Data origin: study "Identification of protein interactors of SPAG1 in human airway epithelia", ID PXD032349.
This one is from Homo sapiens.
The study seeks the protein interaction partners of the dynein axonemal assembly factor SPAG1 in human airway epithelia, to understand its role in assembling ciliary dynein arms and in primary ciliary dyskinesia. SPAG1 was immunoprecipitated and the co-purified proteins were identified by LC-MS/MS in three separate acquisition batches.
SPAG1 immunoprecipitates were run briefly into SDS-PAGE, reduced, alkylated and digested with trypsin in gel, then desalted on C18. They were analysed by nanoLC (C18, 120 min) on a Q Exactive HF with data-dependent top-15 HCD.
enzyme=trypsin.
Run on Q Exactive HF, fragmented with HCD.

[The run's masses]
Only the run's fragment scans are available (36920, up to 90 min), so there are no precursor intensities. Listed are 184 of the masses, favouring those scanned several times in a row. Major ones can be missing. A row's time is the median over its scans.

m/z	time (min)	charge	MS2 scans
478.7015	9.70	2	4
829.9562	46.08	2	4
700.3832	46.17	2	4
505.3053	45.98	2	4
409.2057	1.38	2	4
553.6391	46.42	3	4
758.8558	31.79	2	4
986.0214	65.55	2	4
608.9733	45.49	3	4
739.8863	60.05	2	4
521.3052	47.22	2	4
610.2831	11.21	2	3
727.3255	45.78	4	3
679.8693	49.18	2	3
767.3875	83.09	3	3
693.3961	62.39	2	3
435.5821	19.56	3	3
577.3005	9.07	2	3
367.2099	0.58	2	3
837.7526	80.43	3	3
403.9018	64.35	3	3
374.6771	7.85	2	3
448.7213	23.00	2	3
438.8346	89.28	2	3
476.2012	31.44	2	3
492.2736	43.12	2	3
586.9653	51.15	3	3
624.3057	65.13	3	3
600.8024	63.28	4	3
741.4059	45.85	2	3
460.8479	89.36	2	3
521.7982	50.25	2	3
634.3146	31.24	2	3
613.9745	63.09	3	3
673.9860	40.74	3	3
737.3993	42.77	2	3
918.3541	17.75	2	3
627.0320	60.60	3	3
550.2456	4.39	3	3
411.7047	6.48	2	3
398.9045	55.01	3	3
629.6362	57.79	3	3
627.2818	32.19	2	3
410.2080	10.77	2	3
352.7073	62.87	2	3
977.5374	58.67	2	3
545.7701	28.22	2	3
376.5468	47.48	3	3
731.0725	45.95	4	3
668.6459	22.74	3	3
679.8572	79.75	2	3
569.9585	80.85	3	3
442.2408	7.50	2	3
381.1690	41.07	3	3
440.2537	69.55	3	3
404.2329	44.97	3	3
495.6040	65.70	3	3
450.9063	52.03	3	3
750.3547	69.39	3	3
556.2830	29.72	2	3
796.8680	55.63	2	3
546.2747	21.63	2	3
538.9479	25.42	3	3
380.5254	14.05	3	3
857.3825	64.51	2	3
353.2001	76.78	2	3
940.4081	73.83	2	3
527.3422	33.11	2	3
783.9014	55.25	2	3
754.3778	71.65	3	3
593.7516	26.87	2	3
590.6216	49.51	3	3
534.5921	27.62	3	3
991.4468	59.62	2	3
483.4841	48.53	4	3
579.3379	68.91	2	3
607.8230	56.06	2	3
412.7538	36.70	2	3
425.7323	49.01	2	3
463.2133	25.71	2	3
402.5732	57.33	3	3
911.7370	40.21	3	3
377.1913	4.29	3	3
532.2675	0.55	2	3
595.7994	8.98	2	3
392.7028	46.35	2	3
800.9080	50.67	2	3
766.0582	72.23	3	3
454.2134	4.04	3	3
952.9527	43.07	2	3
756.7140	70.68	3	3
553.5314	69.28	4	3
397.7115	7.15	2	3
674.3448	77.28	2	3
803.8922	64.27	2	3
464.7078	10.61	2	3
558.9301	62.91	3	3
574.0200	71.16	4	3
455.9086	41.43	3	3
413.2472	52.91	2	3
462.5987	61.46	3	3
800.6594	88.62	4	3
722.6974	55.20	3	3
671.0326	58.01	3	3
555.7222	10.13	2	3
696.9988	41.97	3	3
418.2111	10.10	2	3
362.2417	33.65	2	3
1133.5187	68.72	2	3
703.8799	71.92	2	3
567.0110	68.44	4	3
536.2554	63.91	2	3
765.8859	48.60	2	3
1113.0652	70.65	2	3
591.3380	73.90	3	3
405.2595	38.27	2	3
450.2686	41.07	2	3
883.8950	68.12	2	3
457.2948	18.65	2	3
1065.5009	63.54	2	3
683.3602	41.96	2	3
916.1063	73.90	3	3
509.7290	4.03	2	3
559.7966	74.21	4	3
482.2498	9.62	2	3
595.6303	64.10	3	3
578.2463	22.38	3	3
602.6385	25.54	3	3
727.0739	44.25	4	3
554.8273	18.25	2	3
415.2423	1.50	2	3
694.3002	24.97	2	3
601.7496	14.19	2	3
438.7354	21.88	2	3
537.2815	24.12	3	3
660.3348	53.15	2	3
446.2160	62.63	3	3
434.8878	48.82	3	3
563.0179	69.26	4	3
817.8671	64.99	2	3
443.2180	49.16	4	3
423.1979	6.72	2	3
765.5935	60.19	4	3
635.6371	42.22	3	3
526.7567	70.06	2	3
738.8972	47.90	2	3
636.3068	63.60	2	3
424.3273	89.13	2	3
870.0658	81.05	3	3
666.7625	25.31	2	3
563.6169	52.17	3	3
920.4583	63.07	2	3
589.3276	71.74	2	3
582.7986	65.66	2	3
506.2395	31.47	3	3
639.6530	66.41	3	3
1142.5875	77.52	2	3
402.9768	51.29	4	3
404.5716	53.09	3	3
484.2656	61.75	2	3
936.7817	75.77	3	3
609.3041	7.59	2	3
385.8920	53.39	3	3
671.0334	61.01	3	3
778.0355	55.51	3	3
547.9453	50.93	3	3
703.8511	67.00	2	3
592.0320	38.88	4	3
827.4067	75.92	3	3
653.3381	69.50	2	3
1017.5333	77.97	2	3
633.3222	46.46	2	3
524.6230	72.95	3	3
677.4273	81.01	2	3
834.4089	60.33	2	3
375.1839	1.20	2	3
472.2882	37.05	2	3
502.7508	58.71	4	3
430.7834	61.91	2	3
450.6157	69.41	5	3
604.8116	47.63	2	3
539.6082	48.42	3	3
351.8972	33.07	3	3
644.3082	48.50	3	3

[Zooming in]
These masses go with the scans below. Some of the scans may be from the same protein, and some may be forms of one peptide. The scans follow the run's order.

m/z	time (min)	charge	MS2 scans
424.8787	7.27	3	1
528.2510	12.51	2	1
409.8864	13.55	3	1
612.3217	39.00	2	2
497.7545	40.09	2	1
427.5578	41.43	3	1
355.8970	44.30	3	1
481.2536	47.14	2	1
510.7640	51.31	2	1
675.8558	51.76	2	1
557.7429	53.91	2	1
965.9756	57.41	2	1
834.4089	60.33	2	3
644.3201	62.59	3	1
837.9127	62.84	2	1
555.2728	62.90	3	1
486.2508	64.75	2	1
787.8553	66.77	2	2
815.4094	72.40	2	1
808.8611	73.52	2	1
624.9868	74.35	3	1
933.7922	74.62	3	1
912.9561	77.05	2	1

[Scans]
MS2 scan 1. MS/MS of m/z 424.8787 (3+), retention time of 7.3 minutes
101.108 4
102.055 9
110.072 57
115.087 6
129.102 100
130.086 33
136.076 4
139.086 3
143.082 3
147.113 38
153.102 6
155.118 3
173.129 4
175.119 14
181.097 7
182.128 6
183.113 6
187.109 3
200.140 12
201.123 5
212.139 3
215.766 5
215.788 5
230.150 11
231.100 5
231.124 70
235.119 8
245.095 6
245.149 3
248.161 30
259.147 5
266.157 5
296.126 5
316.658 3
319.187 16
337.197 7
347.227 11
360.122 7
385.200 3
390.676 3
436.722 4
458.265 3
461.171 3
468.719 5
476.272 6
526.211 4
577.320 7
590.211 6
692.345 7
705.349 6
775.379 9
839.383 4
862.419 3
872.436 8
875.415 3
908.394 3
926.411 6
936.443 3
Fragment ions: [(101.108, "imm K"), (102.055, "imm E"), (110.072, "imm H"), (129.102, "y1-H2O"), (130.086, "y1-NH3"), (147.113, "y1"), (173.129, "internal VT-CO"), (182.128, "b2-H2O"), (183.113, "b2-NH3"), (200.140, "b2"), (201.123, "internal VT"), (230.150, "y2-H2O"), (231.100, "internal TE"), (235.119, "internal HP"), (245.095, "internal PM(+15.99)"), (248.161, "y2"), (319.187, "b3-H2O"), (337.197, "b3"), (347.227, "y3"), (360.122, "internal PM(+15.99)D"), (390.676, "b7-NH3²⁺"), (436.722, "y8-CH4SO²⁺"), (458.265, "y4-H2O"), (461.171, "internal PM(+15.99)DT"), (468.719, "y8²⁺"), (476.272, "y4"), (577.320, "y5"), (590.211, "internal PM(+15.99)DTE"), (692.345, "y6"), (775.379, "y7-CH4SO"), (839.383, "y7"), (872.436, "y8-CH4SO"), (908.394, "b8-H2O"), (926.411, "b8"), (936.443, "y8")]
Interpretation: AKHPM(+15.99)DTEVTK, 99%
Protein: AP-2 complex subunit alpha-2 (AP2A2, O94973)

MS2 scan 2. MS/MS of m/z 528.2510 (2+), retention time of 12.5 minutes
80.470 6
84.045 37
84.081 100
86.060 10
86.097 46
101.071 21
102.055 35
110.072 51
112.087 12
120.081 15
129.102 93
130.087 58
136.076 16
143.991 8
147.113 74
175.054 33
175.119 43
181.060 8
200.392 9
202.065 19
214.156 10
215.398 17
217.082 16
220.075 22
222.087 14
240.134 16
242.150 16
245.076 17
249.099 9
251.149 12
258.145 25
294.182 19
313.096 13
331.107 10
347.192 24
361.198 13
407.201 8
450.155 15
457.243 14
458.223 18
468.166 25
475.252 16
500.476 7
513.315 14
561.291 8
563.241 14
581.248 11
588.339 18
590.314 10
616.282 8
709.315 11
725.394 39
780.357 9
Fragment ions: [(84.045, "imm E-H2O"), (84.081, "imm K-NH3"), (86.097, "imm L/I"), (101.071, "imm Q"), (102.055, "imm E"), (110.072, "imm H"), (129.102, "y1-H2O"), (130.087, "y1-NH3"), (147.113, "y1"), (175.054, "a1"), (214.156, "internal LQ-CO"), (242.150, "internal LQ"), (251.149, "internal HL"), (258.145, "y2-H2O"), (313.096, "b2-H2O"), (331.107, "b2"), (347.192, "y3"), (450.155, "b3-H2O"), (457.243, "y4-H2O"), (458.223, "y4-NH3"), (468.166, "b3"), (475.252, "y4"), (563.241, "b4-H2O"), (581.248, "b4"), (588.339, "y5"), (709.315, "b5"), (725.394, "y6"), (780.357, "b6")]
Interpretation: (+42.01)-C(+57.02)QHLQAEK, 75%
Protein: Myosin-9 (MYH9, P35579), if the peptide is right

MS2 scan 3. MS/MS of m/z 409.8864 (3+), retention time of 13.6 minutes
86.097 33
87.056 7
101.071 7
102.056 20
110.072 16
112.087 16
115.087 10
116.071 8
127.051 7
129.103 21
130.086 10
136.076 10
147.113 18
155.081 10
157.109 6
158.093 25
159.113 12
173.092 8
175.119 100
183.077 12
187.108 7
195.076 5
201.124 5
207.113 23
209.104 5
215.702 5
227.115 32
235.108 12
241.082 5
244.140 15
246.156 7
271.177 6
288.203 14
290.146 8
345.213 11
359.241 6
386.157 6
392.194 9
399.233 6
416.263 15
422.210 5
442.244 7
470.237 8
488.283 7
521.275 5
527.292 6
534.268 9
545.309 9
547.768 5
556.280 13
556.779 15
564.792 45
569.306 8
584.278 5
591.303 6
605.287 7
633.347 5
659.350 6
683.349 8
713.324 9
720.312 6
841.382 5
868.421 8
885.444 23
Fragment ions: [(86.097, "imm L/I"), (87.056, "imm N"), (101.071, "imm Q"), (102.056, "imm E"), (112.087, "imm R-NH3"), (157.109, "y1-H2O"), (158.093, "y1-NH3"), (159.113, "a2"), (175.119, "y1"), (187.108, "b2"), (244.140, "internal SR"), (271.177, "y2-NH3"), (288.203, "y2"), (399.233, "y3-NH3"), (416.263, "y3"), (470.237, "internal SRPE"), (521.275, "y8²⁺"), (527.292, "y4-H2O"), (545.309, "y4"), (556.280, "y9-NH3²⁺"), (556.779, "y9-NH3²⁺ 13C"), (564.792, "y9²⁺"), (569.306, "b5"), (659.350, "y5"), (683.349, "b6"), (868.421, "y7-NH3"), (885.444, "y7")]
Interpretation: VSRPENEQLR, 99%
Protein: Protein LSM14 homolog A (LSM14A, Q8ND56)

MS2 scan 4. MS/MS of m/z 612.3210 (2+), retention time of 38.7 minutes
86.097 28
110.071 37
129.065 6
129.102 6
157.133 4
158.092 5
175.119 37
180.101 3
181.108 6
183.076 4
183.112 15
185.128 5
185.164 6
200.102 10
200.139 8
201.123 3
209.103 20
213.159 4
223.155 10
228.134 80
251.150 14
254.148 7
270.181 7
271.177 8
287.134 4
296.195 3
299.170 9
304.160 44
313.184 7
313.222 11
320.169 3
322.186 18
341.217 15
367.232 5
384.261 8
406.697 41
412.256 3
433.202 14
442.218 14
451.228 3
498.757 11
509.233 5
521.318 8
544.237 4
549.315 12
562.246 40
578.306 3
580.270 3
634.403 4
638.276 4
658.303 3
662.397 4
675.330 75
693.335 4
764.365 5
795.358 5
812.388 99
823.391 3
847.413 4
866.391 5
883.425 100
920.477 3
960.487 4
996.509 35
Fragment ions: [(86.097, "imm L/I"), (110.071, "imm H"), (129.065, "b2"), (157.133, "internal LA-CO"), (158.092, "y1-NH3"), (175.119, "y1"), (181.108, "internal AH-CO"), (185.128, "internal LA"), (185.164, "internal VL-CO"), (200.139, "a3"), (209.103, "internal AH"), (213.159, "internal VL"), (223.155, "internal HL-CO"), (228.134, "b3"), (251.150, "internal HL"), (270.181, "internal GVL"), (287.134, "y2-NH3"), (304.160, "y2"), (313.222, "a4"), (322.186, "internal LAH"), (341.217, "b4"), (384.261, "a5"), (406.697, "y6²⁺"), (412.256, "b5"), (433.202, "y3"), (442.218, "y7²⁺"), (451.228, "internal AHLE"), (498.757, "y8²⁺"), (509.233, "internal HLEE"), (521.318, "a6"), (544.237, "y4-H2O"), (549.315, "b6"), (562.246, "y4"), (634.403, "a7"), (658.303, "y5-NH3"), (662.397, "b7"), (675.330, "y5"), (795.358, "y6-NH3"), (812.388, "y6"), (866.391, "y7-NH3"), (883.425, "y7"), (920.477, "b9"), (996.509, "y8")]
Interpretation: AGVLAHLEEER, 99%
Protein: Myosin-9 (MYH9, P35579) (or a close relative)

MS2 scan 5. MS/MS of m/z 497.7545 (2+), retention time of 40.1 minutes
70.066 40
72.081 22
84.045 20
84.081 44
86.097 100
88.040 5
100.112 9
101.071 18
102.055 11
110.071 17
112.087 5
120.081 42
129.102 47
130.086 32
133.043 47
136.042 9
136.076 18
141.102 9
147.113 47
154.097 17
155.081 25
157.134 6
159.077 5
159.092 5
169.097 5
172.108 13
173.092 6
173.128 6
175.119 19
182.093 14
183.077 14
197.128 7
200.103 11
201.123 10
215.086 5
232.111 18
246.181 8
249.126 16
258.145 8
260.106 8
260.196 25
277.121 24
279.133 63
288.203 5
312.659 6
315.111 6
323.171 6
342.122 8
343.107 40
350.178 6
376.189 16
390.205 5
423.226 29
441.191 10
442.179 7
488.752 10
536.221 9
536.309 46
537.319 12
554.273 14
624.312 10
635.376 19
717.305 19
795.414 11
Fragment ions: [(72.081, "imm V"), (84.045, "imm Q-NH3"), (84.081, "imm K-NH3"), (86.097, "imm L/I"), (101.071, "a1"), (129.102, "y1-H2O"), (130.086, "y1-NH3"), (133.043, "imm C(cam)"), (147.113, "y1"), (172.108, "a2"), (182.093, "b2-H2O"), (183.077, "b2-NH3"), (200.103, "b2"), (232.111, "internal C(+57.02)V-CO"), (249.126, "internal LM(+31.99)-CO"), (260.106, "internal C(+57.02)V"), (260.196, "y2"), (277.121, "internal LM(+31.99)"), (342.122, "b3-H2O"), (343.107, "b3-NH3"), (376.189, "internal VLM(+31.99)"), (390.205, "internal LM(+31.99)I"), (423.226, "y3"), (441.191, "b4-H2O"), (442.179, "b4-NH3"), (488.752, "prec-H2O²⁺"), (536.221, "internal C(+57.02)VLM(+31.99)"), (536.309, "y4"), (554.273, "b5-H2O"), (635.376, "y5"), (717.305, "b6-H2O"), (795.414, "y6")]
Interpretation: QAC(+57.02)VLM(+31.99)IK, 90%
Protein: Myosin-9 (MYH9, P35579)

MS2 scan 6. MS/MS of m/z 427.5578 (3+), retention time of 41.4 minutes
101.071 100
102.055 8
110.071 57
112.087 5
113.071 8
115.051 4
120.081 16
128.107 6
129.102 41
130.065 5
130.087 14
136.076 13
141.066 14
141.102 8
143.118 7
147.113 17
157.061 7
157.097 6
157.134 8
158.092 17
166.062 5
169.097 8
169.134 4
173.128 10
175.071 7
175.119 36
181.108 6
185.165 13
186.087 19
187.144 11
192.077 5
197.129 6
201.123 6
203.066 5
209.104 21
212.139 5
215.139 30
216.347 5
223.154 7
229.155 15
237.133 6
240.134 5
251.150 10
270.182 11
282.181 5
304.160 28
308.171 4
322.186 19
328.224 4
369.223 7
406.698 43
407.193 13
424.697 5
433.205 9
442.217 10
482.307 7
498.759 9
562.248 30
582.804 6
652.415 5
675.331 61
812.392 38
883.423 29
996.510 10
Relative to scan 4, the neutral mass is about 57.02 Da heavier. Shared peaks include that scan's y4, y5, y6, y6²⁺, y7, y7²⁺, y8 and y8²⁺. Moved by the same mass: scan 4's b2 to 186.087.
Fragment ions: [(101.071, "a1"), (102.055, "imm E"), (110.071, "imm H"), (112.087, "imm R-NH3"), (129.102, "internal GV-CO"), (157.097, "internal GV"), (158.092, "a2"), (175.119, "y1"), (181.108, "internal AH-CO"), (186.087, "b2"), (209.104, "internal AH"), (223.154, "internal HL-CO"), (251.150, "internal HL"), (270.182, "internal GVL"), (304.160, "y2"), (322.186, "internal LAH"), (406.698, "y6²⁺"), (433.205, "y3"), (442.217, "y7²⁺"), (498.759, "y8²⁺"), (562.248, "y4"), (675.331, "y5"), (812.392, "y6"), (883.423, "y7"), (996.510, "y8")]
Interpretation: (+57.02)-AGVLAHLEEER, 70%
Protein: Myosin-9 (MYH9, P35579) (or a close relative), if the peptide is right

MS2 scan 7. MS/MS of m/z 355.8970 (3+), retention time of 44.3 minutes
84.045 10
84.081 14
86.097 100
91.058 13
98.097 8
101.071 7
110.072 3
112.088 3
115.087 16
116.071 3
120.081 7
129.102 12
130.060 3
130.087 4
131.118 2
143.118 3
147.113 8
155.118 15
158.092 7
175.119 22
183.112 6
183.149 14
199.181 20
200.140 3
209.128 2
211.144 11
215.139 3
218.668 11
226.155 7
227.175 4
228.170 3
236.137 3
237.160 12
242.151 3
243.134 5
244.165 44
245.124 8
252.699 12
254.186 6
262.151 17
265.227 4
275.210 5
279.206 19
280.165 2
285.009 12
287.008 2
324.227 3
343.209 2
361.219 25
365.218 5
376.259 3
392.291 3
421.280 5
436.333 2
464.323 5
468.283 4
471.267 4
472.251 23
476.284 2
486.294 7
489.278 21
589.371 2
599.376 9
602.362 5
Fragment ions: [(84.045, "imm Q-NH3"), (84.081, "imm K-NH3"), (86.097, "imm L/I"), (98.097, "a1"), (101.071, "imm Q"), (112.088, "imm R-NH3"), (158.092, "y1-NH3"), (175.119, "y1"), (183.149, "internal PL-CO"), (199.181, "internal LL-CO"), (211.144, "internal PL"), (226.155, "internal KP"), (227.175, "internal LL"), (236.137, "y4-H2O²⁺"), (237.160, "b2-NH3"), (242.151, "internal LQ"), (245.124, "y2-NH3"), (254.186, "b2"), (262.151, "y2"), (324.227, "internal PLL"), (343.209, "y3-H2O"), (361.219, "y3"), (464.323, "b4"), (471.267, "y4-H2O"), (472.251, "y4-NH3"), (489.278, "y4"), (602.362, "y5")]
Interpretation: (+26.02)-VKPLLQVSR, 80%
Protein: Myosin-9 (MYH9, P35579), if the peptide is right

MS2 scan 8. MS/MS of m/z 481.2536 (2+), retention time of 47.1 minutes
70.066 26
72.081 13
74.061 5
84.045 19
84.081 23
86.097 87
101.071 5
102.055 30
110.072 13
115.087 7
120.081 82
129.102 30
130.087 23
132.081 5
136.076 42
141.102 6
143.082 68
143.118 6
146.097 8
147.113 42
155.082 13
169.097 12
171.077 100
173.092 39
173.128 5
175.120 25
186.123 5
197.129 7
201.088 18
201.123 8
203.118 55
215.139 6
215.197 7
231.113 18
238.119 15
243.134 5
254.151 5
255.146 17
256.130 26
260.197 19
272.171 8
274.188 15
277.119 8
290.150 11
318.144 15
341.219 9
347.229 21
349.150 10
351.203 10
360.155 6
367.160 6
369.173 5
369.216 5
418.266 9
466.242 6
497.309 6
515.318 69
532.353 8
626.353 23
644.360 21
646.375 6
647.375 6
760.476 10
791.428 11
Fragment ions: [(70.066, "imm P"), (84.045, "imm E-H2O"), (84.081, "imm K-NH3"), (86.097, "imm L/I"), (102.055, "imm E"), (120.081, "imm F"), (129.102, "y1-H2O"), (130.087, "y1-NH3"), (141.102, "internal PA-CO"), (143.082, "a2"), (147.113, "y1"), (169.097, "internal PA"), (171.077, "b2"), (201.123, "y4-NH3²⁺"), (238.119, "internal PAS-H2O"), (256.130, "internal PAS"), (260.197, "y2"), (277.119, "internal FE"), (290.150, "a3"), (318.144, "b3"), (347.229, "y3"), (369.216, "internal PASL"), (418.266, "y4"), (497.309, "y5-H2O"), (515.318, "y5"), (626.353, "y6-H2O"), (644.360, "y6"), (791.428, "y7")]
Interpretation: (+26.02)-SGFEPASLK, 85%
Protein: Myosin-9 (MYH9, P35579)

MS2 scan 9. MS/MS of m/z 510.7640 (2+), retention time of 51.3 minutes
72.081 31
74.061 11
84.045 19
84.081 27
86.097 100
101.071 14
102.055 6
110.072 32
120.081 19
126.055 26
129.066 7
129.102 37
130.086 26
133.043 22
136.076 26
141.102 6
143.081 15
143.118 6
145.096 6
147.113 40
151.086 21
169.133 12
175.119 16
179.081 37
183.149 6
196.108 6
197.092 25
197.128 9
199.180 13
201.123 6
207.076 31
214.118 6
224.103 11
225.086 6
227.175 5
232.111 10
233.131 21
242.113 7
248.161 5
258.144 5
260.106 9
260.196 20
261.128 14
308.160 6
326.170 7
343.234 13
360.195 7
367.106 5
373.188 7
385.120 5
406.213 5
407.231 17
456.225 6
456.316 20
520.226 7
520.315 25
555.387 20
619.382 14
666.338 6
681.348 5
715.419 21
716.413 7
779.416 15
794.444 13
Fragment ions: [(72.081, "imm V"), (84.045, "imm Q-NH3"), (84.081, "imm K-NH3"), (86.097, "imm L/I"), (101.071, "imm Q"), (129.102, "y1-H2O"), (130.086, "y1-NH3"), (133.043, "imm C(cam)"), (143.081, "a1"), (147.113, "y1"), (214.118, "a2"), (224.103, "b2-H2O"), (225.086, "b2-NH3"), (242.113, "b2"), (260.196, "y2"), (343.234, "y3-CH4SO"), (360.195, "internal VLM(+15.99)"), (373.188, "internal C(+57.02)VL"), (385.120, "b3-NH3"), (407.231, "y3"), (456.316, "y4-CH4SO"), (520.226, "internal C(+57.02)VLM(+15.99)"), (520.315, "y4"), (555.387, "y5-CH4SO"), (619.382, "y5"), (715.419, "y6-CH4SO"), (779.416, "y6")]
Interpretation: (+42.01)-QAC(+57.02)VLM(+15.99)IK, 55%
Protein: Myosin-9 (MYH9, P35579), if the peptide is right

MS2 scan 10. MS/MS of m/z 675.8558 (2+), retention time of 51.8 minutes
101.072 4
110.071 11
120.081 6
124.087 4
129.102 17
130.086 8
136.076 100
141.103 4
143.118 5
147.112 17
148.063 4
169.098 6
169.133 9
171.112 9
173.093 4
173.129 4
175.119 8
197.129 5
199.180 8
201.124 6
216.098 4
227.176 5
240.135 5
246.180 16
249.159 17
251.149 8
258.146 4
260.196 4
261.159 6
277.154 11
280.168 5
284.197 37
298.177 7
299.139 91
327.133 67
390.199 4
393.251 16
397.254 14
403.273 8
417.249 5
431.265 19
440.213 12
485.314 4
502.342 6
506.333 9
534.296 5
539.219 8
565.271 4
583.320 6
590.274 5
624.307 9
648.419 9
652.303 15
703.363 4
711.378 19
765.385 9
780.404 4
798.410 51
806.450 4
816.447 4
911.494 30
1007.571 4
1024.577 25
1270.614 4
Fragment ions: [(110.071, "imm H"), (129.102, "y1-H2O"), (130.086, "y1-NH3"), (136.076, "imm Y"), (147.112, "y1"), (173.129, "internal LS-CO"), (199.180, "internal LL-CO"), (201.124, "internal LS"), (216.098, "internal SGA"), (227.176, "internal LL"), (240.135, "internal LSG-H2O"), (249.159, "internal YL-CO"), (251.149, "internal HL"), (258.146, "internal LSG"), (260.196, "y2"), (277.154, "internal YL"), (299.139, "a2"), (327.133, "b2"), (397.254, "y3"), (440.213, "b3"), (583.320, "y5"), (711.378, "y7"), (780.404, "y8-H2O"), (798.410, "y8"), (911.494, "y9"), (1024.577, "y10")]
Interpretation: YYLLSGAGEHLK, 99%
Protein: Myosin-9 (MYH9, P35579)

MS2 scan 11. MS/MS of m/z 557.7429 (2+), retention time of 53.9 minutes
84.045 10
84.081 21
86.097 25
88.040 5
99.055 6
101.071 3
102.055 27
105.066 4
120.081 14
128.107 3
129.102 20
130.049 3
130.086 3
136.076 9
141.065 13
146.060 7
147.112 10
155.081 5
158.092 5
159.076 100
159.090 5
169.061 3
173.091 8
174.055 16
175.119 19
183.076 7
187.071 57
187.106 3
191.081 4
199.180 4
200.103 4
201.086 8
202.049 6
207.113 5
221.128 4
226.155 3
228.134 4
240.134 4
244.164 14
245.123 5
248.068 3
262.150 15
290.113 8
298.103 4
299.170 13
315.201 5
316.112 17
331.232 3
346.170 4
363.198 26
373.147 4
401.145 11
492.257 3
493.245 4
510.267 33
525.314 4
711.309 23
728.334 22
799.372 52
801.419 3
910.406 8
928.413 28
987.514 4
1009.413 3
Fragment ions: [(84.045, "imm E-H2O"), (101.071, "imm Q"), (102.055, "imm E"), (158.092, "y1-NH3"), (159.076, "a2"), (169.061, "b2-H2O"), (175.119, "y1"), (187.071, "b2"), (298.103, "b3-H2O"), (316.112, "b3"), (799.372, "y6"), (910.406, "y7-H2O"), (928.413, "y7")]
Interpretation: GEETEEHQR, 80%
Protein: Protein PRR14L (PRR14L, Q5THK1), if the peptide is right

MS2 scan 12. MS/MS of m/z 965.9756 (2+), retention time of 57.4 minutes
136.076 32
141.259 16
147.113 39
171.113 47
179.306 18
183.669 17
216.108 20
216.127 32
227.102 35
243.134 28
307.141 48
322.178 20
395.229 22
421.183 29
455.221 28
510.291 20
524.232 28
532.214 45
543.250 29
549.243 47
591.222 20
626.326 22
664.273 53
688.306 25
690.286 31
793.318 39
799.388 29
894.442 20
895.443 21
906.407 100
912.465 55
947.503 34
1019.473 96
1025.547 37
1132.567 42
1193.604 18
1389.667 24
Fragment ions: [(147.113, "y1"), (171.113, "b1"), (243.134, "internal LE"), (307.141, "y2"), (395.229, "b3-H2O"), (421.183, "y3"), (532.214, "y4-NH3"), (549.243, "y4"), (664.273, "y5"), (793.318, "y6"), (799.388, "b6"), (894.442, "b7-H2O"), (895.443, "b7-NH3"), (906.407, "y7"), (912.465, "b7"), (1019.473, "y8"), (1025.547, "b8"), (1132.567, "y9"), (1389.667, "y11")]
Interpretation: (+42.01)-KLEEEQIILEDQNC(+57.02)K, 90%
Protein: Myosin-9 (MYH9, P35579)

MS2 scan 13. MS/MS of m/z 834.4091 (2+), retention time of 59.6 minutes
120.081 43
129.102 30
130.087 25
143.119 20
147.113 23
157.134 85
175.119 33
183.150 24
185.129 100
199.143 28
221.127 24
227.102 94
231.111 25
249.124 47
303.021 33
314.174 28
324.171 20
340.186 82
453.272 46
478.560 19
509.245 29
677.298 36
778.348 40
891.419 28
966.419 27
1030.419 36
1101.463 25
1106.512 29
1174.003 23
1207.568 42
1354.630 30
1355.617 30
Fragment ions: [(120.081, "imm F"), (129.102, "y1-H2O"), (130.087, "y1-NH3"), (147.113, "y1"), (157.134, "a2"), (185.129, "b2"), (221.127, "internal FT-CO"), (231.111, "internal FT-H2O"), (249.124, "internal FT"), (314.174, "b3"), (677.298, "y5"), (778.348, "y6"), (891.419, "y7"), (1106.512, "y9"), (1207.568, "y10"), (1354.630, "y11")]
Interpretation: IAEFTTNLTE(+14.02)EEEK, 20% / IAEFTTNLTEE(+14.02)EEK, 20% / IAEFTTNLTEEE(+14.02)EK, 20% / IAEFTTNLTEEEE(+14.02)K, 20%
Protein: Myosin-9 (MYH9, P35579)

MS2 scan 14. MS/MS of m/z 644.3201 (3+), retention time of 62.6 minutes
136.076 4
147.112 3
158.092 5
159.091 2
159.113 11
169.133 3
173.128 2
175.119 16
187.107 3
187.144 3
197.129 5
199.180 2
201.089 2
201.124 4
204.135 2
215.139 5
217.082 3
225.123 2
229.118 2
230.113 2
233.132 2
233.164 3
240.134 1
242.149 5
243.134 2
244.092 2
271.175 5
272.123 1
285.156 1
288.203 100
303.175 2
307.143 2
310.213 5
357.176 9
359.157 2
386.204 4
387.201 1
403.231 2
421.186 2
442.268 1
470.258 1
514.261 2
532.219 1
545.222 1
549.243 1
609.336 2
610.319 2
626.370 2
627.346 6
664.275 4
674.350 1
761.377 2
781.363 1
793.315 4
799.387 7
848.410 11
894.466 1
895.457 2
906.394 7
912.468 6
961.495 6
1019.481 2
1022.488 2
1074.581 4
Fragment ions: [(147.112, "y1"), (307.143, "y2"), (421.186, "y3"), (532.219, "y4-NH3"), (549.243, "y4"), (664.275, "y5"), (781.363, "b6-H2O"), (793.315, "y6"), (799.387, "b6"), (894.466, "b7-H2O"), (906.394, "y7"), (912.468, "b7"), (1019.481, "y8")]
Interpretation: (+42.01)-KLEEEQIILEDQNC(+57.02)K, 35%
Protein: Myosin-9 (MYH9, P35579), if the peptide is right

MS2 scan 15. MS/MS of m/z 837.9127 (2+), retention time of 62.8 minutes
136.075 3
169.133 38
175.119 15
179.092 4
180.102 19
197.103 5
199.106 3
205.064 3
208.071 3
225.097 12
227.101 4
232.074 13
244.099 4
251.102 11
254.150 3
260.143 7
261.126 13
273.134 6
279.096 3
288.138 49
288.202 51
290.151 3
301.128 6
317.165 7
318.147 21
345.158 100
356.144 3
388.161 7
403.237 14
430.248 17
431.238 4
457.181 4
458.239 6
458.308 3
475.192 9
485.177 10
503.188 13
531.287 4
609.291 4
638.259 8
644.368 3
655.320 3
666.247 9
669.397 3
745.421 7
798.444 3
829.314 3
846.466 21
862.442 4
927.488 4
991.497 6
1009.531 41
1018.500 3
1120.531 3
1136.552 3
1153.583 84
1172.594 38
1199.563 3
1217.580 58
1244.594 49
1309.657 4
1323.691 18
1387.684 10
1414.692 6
Fragment ions: [(175.119, "y1"), (260.143, "a2"), (288.138, "b2"), (288.202, "y2"), (317.165, "a3"), (318.147, "internal M(+15.99)GL"), (345.158, "b3"), (356.144, "internal PEE"), (430.248, "a4"), (458.239, "b4"), (458.308, "y4"), (609.291, "y10²⁺"), (798.444, "y7-CH4SO"), (862.442, "y7"), (927.488, "y8-CH4SO"), (1120.531, "y9"), (1153.583, "y10-CH4SO"), (1199.563, "y10-H2O"), (1217.580, "y10"), (1323.691, "y12-CH4SO"), (1387.684, "y12")]
Interpretation: (+43.01)-IMGIPEEEQM(+15.99)GLLR, 85%
Protein: Myosin-9 (MYH9, P35579)

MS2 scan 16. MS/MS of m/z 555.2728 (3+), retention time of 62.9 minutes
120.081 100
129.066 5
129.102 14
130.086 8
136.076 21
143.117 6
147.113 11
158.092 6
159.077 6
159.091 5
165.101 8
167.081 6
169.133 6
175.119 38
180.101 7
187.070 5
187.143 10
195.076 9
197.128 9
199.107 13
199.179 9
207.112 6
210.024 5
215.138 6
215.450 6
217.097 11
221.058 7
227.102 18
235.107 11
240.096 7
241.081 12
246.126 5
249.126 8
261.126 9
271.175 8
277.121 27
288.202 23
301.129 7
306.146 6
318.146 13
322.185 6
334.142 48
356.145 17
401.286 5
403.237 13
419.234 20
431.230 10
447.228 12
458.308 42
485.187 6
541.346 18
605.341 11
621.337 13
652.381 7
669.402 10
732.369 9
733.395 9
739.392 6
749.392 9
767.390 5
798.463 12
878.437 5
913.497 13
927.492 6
Against scan 15, the neutral mass is about 11.01 Da lighter. Recurring here: that scan's y1, y2 and y4. Moved by the same mass: scan 15's b2 to 277.121, b3 to 334.142, b4 to 447.228.
Fragment ions: [(158.092, "y1-NH3"), (175.119, "y1"), (249.126, "a2"), (271.175, "y2-NH3"), (277.121, "b2"), (288.202, "y2"), (306.146, "a3"), (318.146, "internal M(+15.99)GL"), (334.142, "b3"), (356.145, "internal PEE"), (401.286, "y3"), (419.234, "a4"), (431.230, "internal M(+15.99)GLL"), (447.228, "b4"), (458.308, "y4"), (485.187, "internal PEEE"), (541.346, "y5-CH4SO"), (605.341, "y5"), (669.402, "y6-CH4SO"), (733.395, "y6"), (927.492, "y8-CH4SO")]
Interpretation: IM(+31.99)GIPEEEQM(+15.99)GLLR, 85%
Protein: Myosin-9 (MYH9, P35579)

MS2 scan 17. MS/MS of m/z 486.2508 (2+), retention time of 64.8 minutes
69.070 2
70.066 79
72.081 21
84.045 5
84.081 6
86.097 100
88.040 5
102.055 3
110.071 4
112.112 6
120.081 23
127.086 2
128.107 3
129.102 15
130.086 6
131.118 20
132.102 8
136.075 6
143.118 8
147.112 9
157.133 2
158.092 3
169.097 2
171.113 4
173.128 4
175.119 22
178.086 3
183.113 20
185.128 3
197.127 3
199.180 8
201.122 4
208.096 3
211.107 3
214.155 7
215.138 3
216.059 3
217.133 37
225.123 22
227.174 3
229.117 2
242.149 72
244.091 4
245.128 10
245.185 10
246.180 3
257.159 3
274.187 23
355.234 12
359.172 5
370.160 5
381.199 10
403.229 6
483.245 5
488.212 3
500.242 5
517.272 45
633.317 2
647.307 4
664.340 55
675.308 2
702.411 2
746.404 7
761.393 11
Fragment ions: [(70.066, "imm P"), (72.081, "imm V"), (84.045, "a1"), (102.055, "imm E"), (120.081, "imm F"), (158.092, "y1-NH3"), (175.119, "y1"), (183.113, "a2"), (197.127, "internal VP"), (201.122, "internal EV-CO"), (211.107, "b2"), (217.133, "internal PF-CO"), (229.117, "internal EV"), (244.091, "internal NE"), (245.128, "internal PF"), (257.159, "y2-NH3"), (274.187, "y2"), (359.172, "internal PFN"), (381.199, "y6²⁺"), (403.229, "y3"), (488.212, "internal PFNE"), (500.242, "y4-NH3"), (517.272, "y4"), (664.340, "y5"), (761.393, "y6")]
Interpretation: (-17.03)-QVPFNEVR, 99%
Protein: RNA-binding protein FXR1 (FXR1, P51114)

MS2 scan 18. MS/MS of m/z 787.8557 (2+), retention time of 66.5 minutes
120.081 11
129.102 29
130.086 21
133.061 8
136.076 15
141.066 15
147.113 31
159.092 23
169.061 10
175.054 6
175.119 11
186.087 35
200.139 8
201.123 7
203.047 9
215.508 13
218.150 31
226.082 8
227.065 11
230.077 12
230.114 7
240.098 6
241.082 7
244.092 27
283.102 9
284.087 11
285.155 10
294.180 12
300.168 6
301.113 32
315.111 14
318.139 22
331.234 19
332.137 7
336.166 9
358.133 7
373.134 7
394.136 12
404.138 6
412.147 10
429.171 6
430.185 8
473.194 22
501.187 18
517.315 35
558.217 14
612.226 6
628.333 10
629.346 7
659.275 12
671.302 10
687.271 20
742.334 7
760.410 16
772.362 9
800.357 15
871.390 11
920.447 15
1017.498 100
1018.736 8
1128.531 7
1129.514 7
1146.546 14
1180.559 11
Fragment ions: [(129.102, "y1-H2O"), (130.086, "y1-NH3"), (147.113, "y1"), (159.092, "imm W"), (169.061, "b2-NH3"), (186.087, "b2"), (200.139, "y2-H2O"), (201.123, "y2-NH3"), (218.150, "y2"), (230.077, "internal ND"), (244.092, "internal DQ"), (283.102, "b3-H2O"), (284.087, "b3-NH3"), (300.168, "internal WL"), (301.113, "b3"), (315.111, "internal PC(+57.02)G"), (331.234, "y3"), (358.133, "internal NDQ"), (373.134, "internal DQE"), (404.138, "internal C(+57.02)GW"), (412.147, "b4-NH3"), (429.171, "b4"), (430.185, "internal GWW"), (517.315, "y4"), (558.217, "b5"), (687.271, "internal PC(+57.02)GWW"), (760.410, "y6"), (800.357, "internal PC(+57.02)GWWL"), (920.447, "y7"), (1017.498, "y8"), (1128.531, "y9-H2O"), (1129.514, "y9-NH3"), (1146.546, "y9")]
Interpretation: ANDQEPC(+57.02)GWWLAK, 99%
Protein: RNA-binding protein FXR1 (FXR1, P51114)

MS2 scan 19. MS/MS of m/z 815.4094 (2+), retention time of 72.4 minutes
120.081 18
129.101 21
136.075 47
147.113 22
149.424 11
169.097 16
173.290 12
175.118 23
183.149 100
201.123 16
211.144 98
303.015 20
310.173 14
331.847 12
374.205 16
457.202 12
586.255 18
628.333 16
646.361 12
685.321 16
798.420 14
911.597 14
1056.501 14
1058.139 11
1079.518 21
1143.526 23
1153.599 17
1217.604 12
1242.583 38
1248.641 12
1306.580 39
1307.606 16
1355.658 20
Fragment ions: [(129.101, "y1-H2O"), (136.075, "imm Y"), (147.113, "y1"), (183.149, "a2"), (211.144, "b2"), (310.173, "y2"), (374.205, "internal PIY"), (457.202, "y3"), (586.255, "y4"), (685.321, "y5"), (798.420, "y6"), (1056.501, "y8"), (1079.518, "y9-CH4SO"), (1143.526, "y9"), (1242.583, "y10-CH4SO"), (1306.580, "y10")]
Interpretation: LPIYSEEIVEM(+15.99)YK, 99%
Protein: Myosin-9 (MYH9, P35579)

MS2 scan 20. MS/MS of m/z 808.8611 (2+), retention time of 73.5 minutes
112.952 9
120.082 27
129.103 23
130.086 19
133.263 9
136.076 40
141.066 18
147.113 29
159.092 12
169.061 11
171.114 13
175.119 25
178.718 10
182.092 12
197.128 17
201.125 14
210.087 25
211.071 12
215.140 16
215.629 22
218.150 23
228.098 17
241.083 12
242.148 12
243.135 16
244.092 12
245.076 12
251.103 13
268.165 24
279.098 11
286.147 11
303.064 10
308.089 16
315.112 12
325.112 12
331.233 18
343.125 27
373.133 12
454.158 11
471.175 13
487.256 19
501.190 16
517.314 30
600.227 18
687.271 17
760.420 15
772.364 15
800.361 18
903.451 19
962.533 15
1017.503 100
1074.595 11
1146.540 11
Relative to scan 18, the neutral mass is about 42.01 Da heavier. Recurring here: scan 18's y1, y2, y3, y4, y6, y8 and y9. Shifted by that mass: scan 18's b2 to 228.098, b3 to 343.125, b5 to 600.227.
Fragment ions: [(129.103, "y1-H2O"), (130.086, "y1-NH3"), (147.113, "y1"), (159.092, "imm W"), (201.125, "y2-NH3"), (210.087, "b2-H2O"), (211.071, "b2-NH3"), (218.150, "y2"), (228.098, "b2"), (244.092, "internal DQ"), (315.112, "internal PC(+57.02)G"), (325.112, "b3-H2O"), (331.233, "y3"), (343.125, "b3"), (373.133, "internal DQE"), (454.158, "b4-NH3"), (501.190, "internal PC(+57.02)GW"), (517.314, "y4"), (600.227, "b5"), (687.271, "internal PC(+57.02)GWW"), (760.420, "y6"), (800.361, "internal PC(+57.02)GWWL"), (1017.503, "y8"), (1146.540, "y9")]
Interpretation: (+42.01)-ANDQEPC(+57.02)GWWLAK, 80%
Protein: RNA-binding protein FXR1 (FXR1, P51114), if the peptide is right

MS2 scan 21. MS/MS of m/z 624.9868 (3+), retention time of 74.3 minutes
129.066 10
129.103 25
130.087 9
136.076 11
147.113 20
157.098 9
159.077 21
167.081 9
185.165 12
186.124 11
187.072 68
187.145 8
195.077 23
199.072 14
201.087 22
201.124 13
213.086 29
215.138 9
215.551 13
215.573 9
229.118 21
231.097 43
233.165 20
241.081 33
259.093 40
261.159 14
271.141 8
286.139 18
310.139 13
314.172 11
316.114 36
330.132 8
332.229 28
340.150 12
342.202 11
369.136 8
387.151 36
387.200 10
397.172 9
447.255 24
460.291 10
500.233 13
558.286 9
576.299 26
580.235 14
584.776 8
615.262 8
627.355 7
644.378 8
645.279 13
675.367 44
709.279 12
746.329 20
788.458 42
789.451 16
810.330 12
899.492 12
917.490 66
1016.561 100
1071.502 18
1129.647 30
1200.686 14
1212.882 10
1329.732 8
Fragment ions: [(129.103, "y1-H2O"), (130.087, "y1-NH3"), (147.113, "y1"), (157.098, "internal VG"), (159.077, "internal GE-CO"), (186.124, "internal GK"), (187.072, "internal GE"), (201.087, "internal EA"), (201.124, "internal EV-CO"), (229.118, "internal EV"), (231.097, "a2"), (241.081, "b2-H2O"), (259.093, "b2"), (286.139, "internal EVG"), (314.172, "internal EAI"), (316.114, "internal GEE"), (330.132, "internal EEA"), (332.229, "y3"), (340.150, "b3-H2O"), (342.202, "internal IVE"), (387.151, "internal GEEA"), (397.172, "b4-H2O"), (447.255, "y4"), (558.286, "y5-H2O"), (576.299, "y5"), (675.367, "y6"), (788.458, "y7"), (899.492, "y8-H2O"), (917.490, "y8"), (1016.561, "y9"), (1129.647, "y10"), (1200.686, "y11"), (1329.732, "y12")]
Interpretation: EEVGEEAIVELVEN(+0.98)GKK, 99%
Protein: Myosin-9 (MYH9, P35579)

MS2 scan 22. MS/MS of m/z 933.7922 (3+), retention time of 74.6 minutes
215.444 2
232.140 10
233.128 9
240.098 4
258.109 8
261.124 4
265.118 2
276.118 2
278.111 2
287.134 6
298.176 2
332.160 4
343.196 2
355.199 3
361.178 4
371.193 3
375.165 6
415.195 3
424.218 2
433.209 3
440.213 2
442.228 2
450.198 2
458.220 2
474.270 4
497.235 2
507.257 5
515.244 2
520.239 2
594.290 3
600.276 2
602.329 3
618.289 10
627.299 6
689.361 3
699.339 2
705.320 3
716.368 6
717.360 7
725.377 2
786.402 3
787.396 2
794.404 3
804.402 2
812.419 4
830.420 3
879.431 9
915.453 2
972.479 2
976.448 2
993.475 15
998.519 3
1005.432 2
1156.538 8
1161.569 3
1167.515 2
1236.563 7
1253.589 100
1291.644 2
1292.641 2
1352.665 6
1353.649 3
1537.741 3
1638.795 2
Fragment ions: [(232.140, "y2"), (233.128, "internal PY-CO"), (258.109, "b3-H2O"), (261.124, "internal PY"), (265.118, "internal YT"), (276.118, "b3"), (278.111, "internal YN"), (287.134, "internal TGQ"), (298.176, "internal PLS"), (332.160, "internal PAY"), (355.199, "internal ISGP"), (361.178, "y3"), (371.193, "b4-H2O"), (375.165, "internal PYN"), (433.209, "internal PAYT"), (440.213, "y7²⁺"), (450.198, "internal YTGQ"), (458.220, "b5-H2O"), (474.270, "y4"), (497.235, "y8²⁺"), (515.244, "b6-H2O"), (602.329, "y5"), (618.289, "y10-H2O²⁺"), (627.299, "y10²⁺"), (699.339, "y6-NH3"), (716.368, "y6"), (725.377, "b8-H2O"), (812.419, "b9-H2O"), (830.420, "b9"), (879.431, "y7"), (976.448, "y8-NH3"), (993.475, "y8"), (998.519, "b11"), (1156.538, "y9"), (1161.569, "b12"), (1236.563, "y10-NH3"), (1253.589, "y10"), (1352.665, "y11"), (1537.741, "y13"), (1638.795, "y14")]
Interpretation: TSSISGPLSPAYTGQVPYNYNQLEGR, 99%
Protein: Isoform 2 of Spectrin beta chain, non-erythrocytic 1 (SPTBN1, Q01082-3)

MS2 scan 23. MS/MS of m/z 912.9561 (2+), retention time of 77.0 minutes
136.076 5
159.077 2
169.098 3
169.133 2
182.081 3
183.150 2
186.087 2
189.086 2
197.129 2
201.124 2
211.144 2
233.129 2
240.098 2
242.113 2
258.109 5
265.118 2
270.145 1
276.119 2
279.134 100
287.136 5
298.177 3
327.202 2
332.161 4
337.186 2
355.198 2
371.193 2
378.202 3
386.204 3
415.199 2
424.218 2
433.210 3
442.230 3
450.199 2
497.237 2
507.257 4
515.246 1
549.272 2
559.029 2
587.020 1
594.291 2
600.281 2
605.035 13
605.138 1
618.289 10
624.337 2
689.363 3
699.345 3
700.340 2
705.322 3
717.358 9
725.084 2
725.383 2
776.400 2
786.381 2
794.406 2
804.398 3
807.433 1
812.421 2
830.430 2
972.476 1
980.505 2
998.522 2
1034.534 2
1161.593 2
Compared with scan 22, the neutral mass is about 974.46 Da lighter. The peaks in common include scan 22's b3, b9, b11 and b12. Moved by the same mass: that scan's y9 to 182.081 (y1 here), y10 to 279.134 (y2 here), y11 to 378.202 (y3 here).
Fragment ions: [(136.076, "imm Y"), (159.077, "internal TG"), (169.098, "internal PA"), (169.133, "internal VP-CO"), (182.081, "y1"), (183.150, "internal PL-CO"), (186.087, "internal GQ"), (189.086, "b2"), (197.129, "internal VP"), (201.124, "internal SI"), (211.144, "internal PL"), (242.113, "internal SGP"), (258.109, "b3-H2O"), (265.118, "internal YT"), (276.119, "b3"), (279.134, "y2"), (287.136, "internal TGQ"), (298.177, "internal PLS"), (332.161, "internal PAY"), (355.198, "internal ISGP"), (371.193, "b4-H2O"), (378.202, "y3"), (386.204, "internal TGQV"), (433.210, "internal PAYT"), (450.199, "internal YTGQ"), (515.246, "b6-H2O"), (618.289, "internal PAYTGQ"), (725.383, "b8-H2O"), (812.421, "b9-H2O"), (830.430, "b9"), (980.505, "b11-H2O"), (998.522, "b11"), (1161.593, "b12")]
Interpretation: TSSISGPLSPAYTGQVPY, 90%
Protein: Isoform 2 of Spectrin beta chain, non-erythrocytic 1 (SPTBN1, Q01082-3)

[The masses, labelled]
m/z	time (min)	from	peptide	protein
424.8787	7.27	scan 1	AKHPM(+15.99)DTEVTK	AP2A2
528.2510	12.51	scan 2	(+42.01)-C(+57.02)QHLQAEK (uncertain)	MYH9, if the peptide is right
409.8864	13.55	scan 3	VSRPENEQLR	LSM14A
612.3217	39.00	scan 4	AGVLAHLEEER	MYH9 (or a close relative)
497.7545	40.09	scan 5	QAC(+57.02)VLM(+31.99)IK	MYH9
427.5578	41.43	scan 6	(+57.02)-AGVLAHLEEER (uncertain)	MYH9 (or a close relative), if the peptide is right
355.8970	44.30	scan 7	(+26.02)-VKPLLQVSR (uncertain)	MYH9, if the peptide is right
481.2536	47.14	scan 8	(+26.02)-SGFEPASLK	MYH9
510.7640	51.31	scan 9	(+42.01)-QAC(+57.02)VLM(+15.99)IK (uncertain)	MYH9, if the peptide is right
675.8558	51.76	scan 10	YYLLSGAGEHLK	MYH9
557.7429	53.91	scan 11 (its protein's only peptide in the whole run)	GEETEEHQR (uncertain)	PRR14L, if the peptide is right (rests on one peptide)
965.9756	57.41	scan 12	(+42.01)-KLEEEQIILEDQNC(+57.02)K	MYH9
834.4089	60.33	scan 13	IAEFTTNLTE(+14.02)EEEK (site uncertain)	MYH9
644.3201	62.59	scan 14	(+42.01)-KLEEEQIILEDQNC(+57.02)K (only a guess)	MYH9, if the peptide is right
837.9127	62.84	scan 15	(+43.01)-IMGIPEEEQM(+15.99)GLLR	MYH9
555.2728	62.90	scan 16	IM(+31.99)GIPEEEQM(+15.99)GLLR	MYH9
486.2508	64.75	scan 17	(-17.03)-QVPFNEVR	FXR1
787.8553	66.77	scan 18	ANDQEPC(+57.02)GWWLAK	FXR1
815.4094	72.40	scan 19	LPIYSEEIVEM(+15.99)YK	MYH9
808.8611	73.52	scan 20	(+42.01)-ANDQEPC(+57.02)GWWLAK (uncertain)	FXR1, if the peptide is right
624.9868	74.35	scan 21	EEVGEEAIVELVEN(+0.98)GKK	MYH9
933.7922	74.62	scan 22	TSSISGPLSPAYTGQVPYNYNQLEGR	SPTBN1
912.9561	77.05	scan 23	TSSISGPLSPAYTGQVPY	SPTBN1

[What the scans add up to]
- Scans 4, 5, 8, 10, 12, 13, 15, 16, 19 and 21: 9 peptides of Myosin-9 (MYH9, P35579). These scans cover residues 39-64, 127-139, 278-289, 328-341, 738-745, 765-775, 975-989 and 1001-1014 of its 1960 residues. 1 of the peptides could also come from a close relative. Scans 2, 6, 7, 9 and 14 may belong here too.
- Scans 17 and 18: 2 peptides of RNA-binding protein FXR1 (FXR1, P51114). These scans cover residues 41-48 and 71-83 of its 621 residues. Scan 20 may belong here too.
- Scans 22 and 23: 2 peptides of Isoform 2 of Spectrin beta chain, non-erythrocytic 1 (SPTBN1, Q01082-3). These scans cover residues 6-31 of its 2155 residues.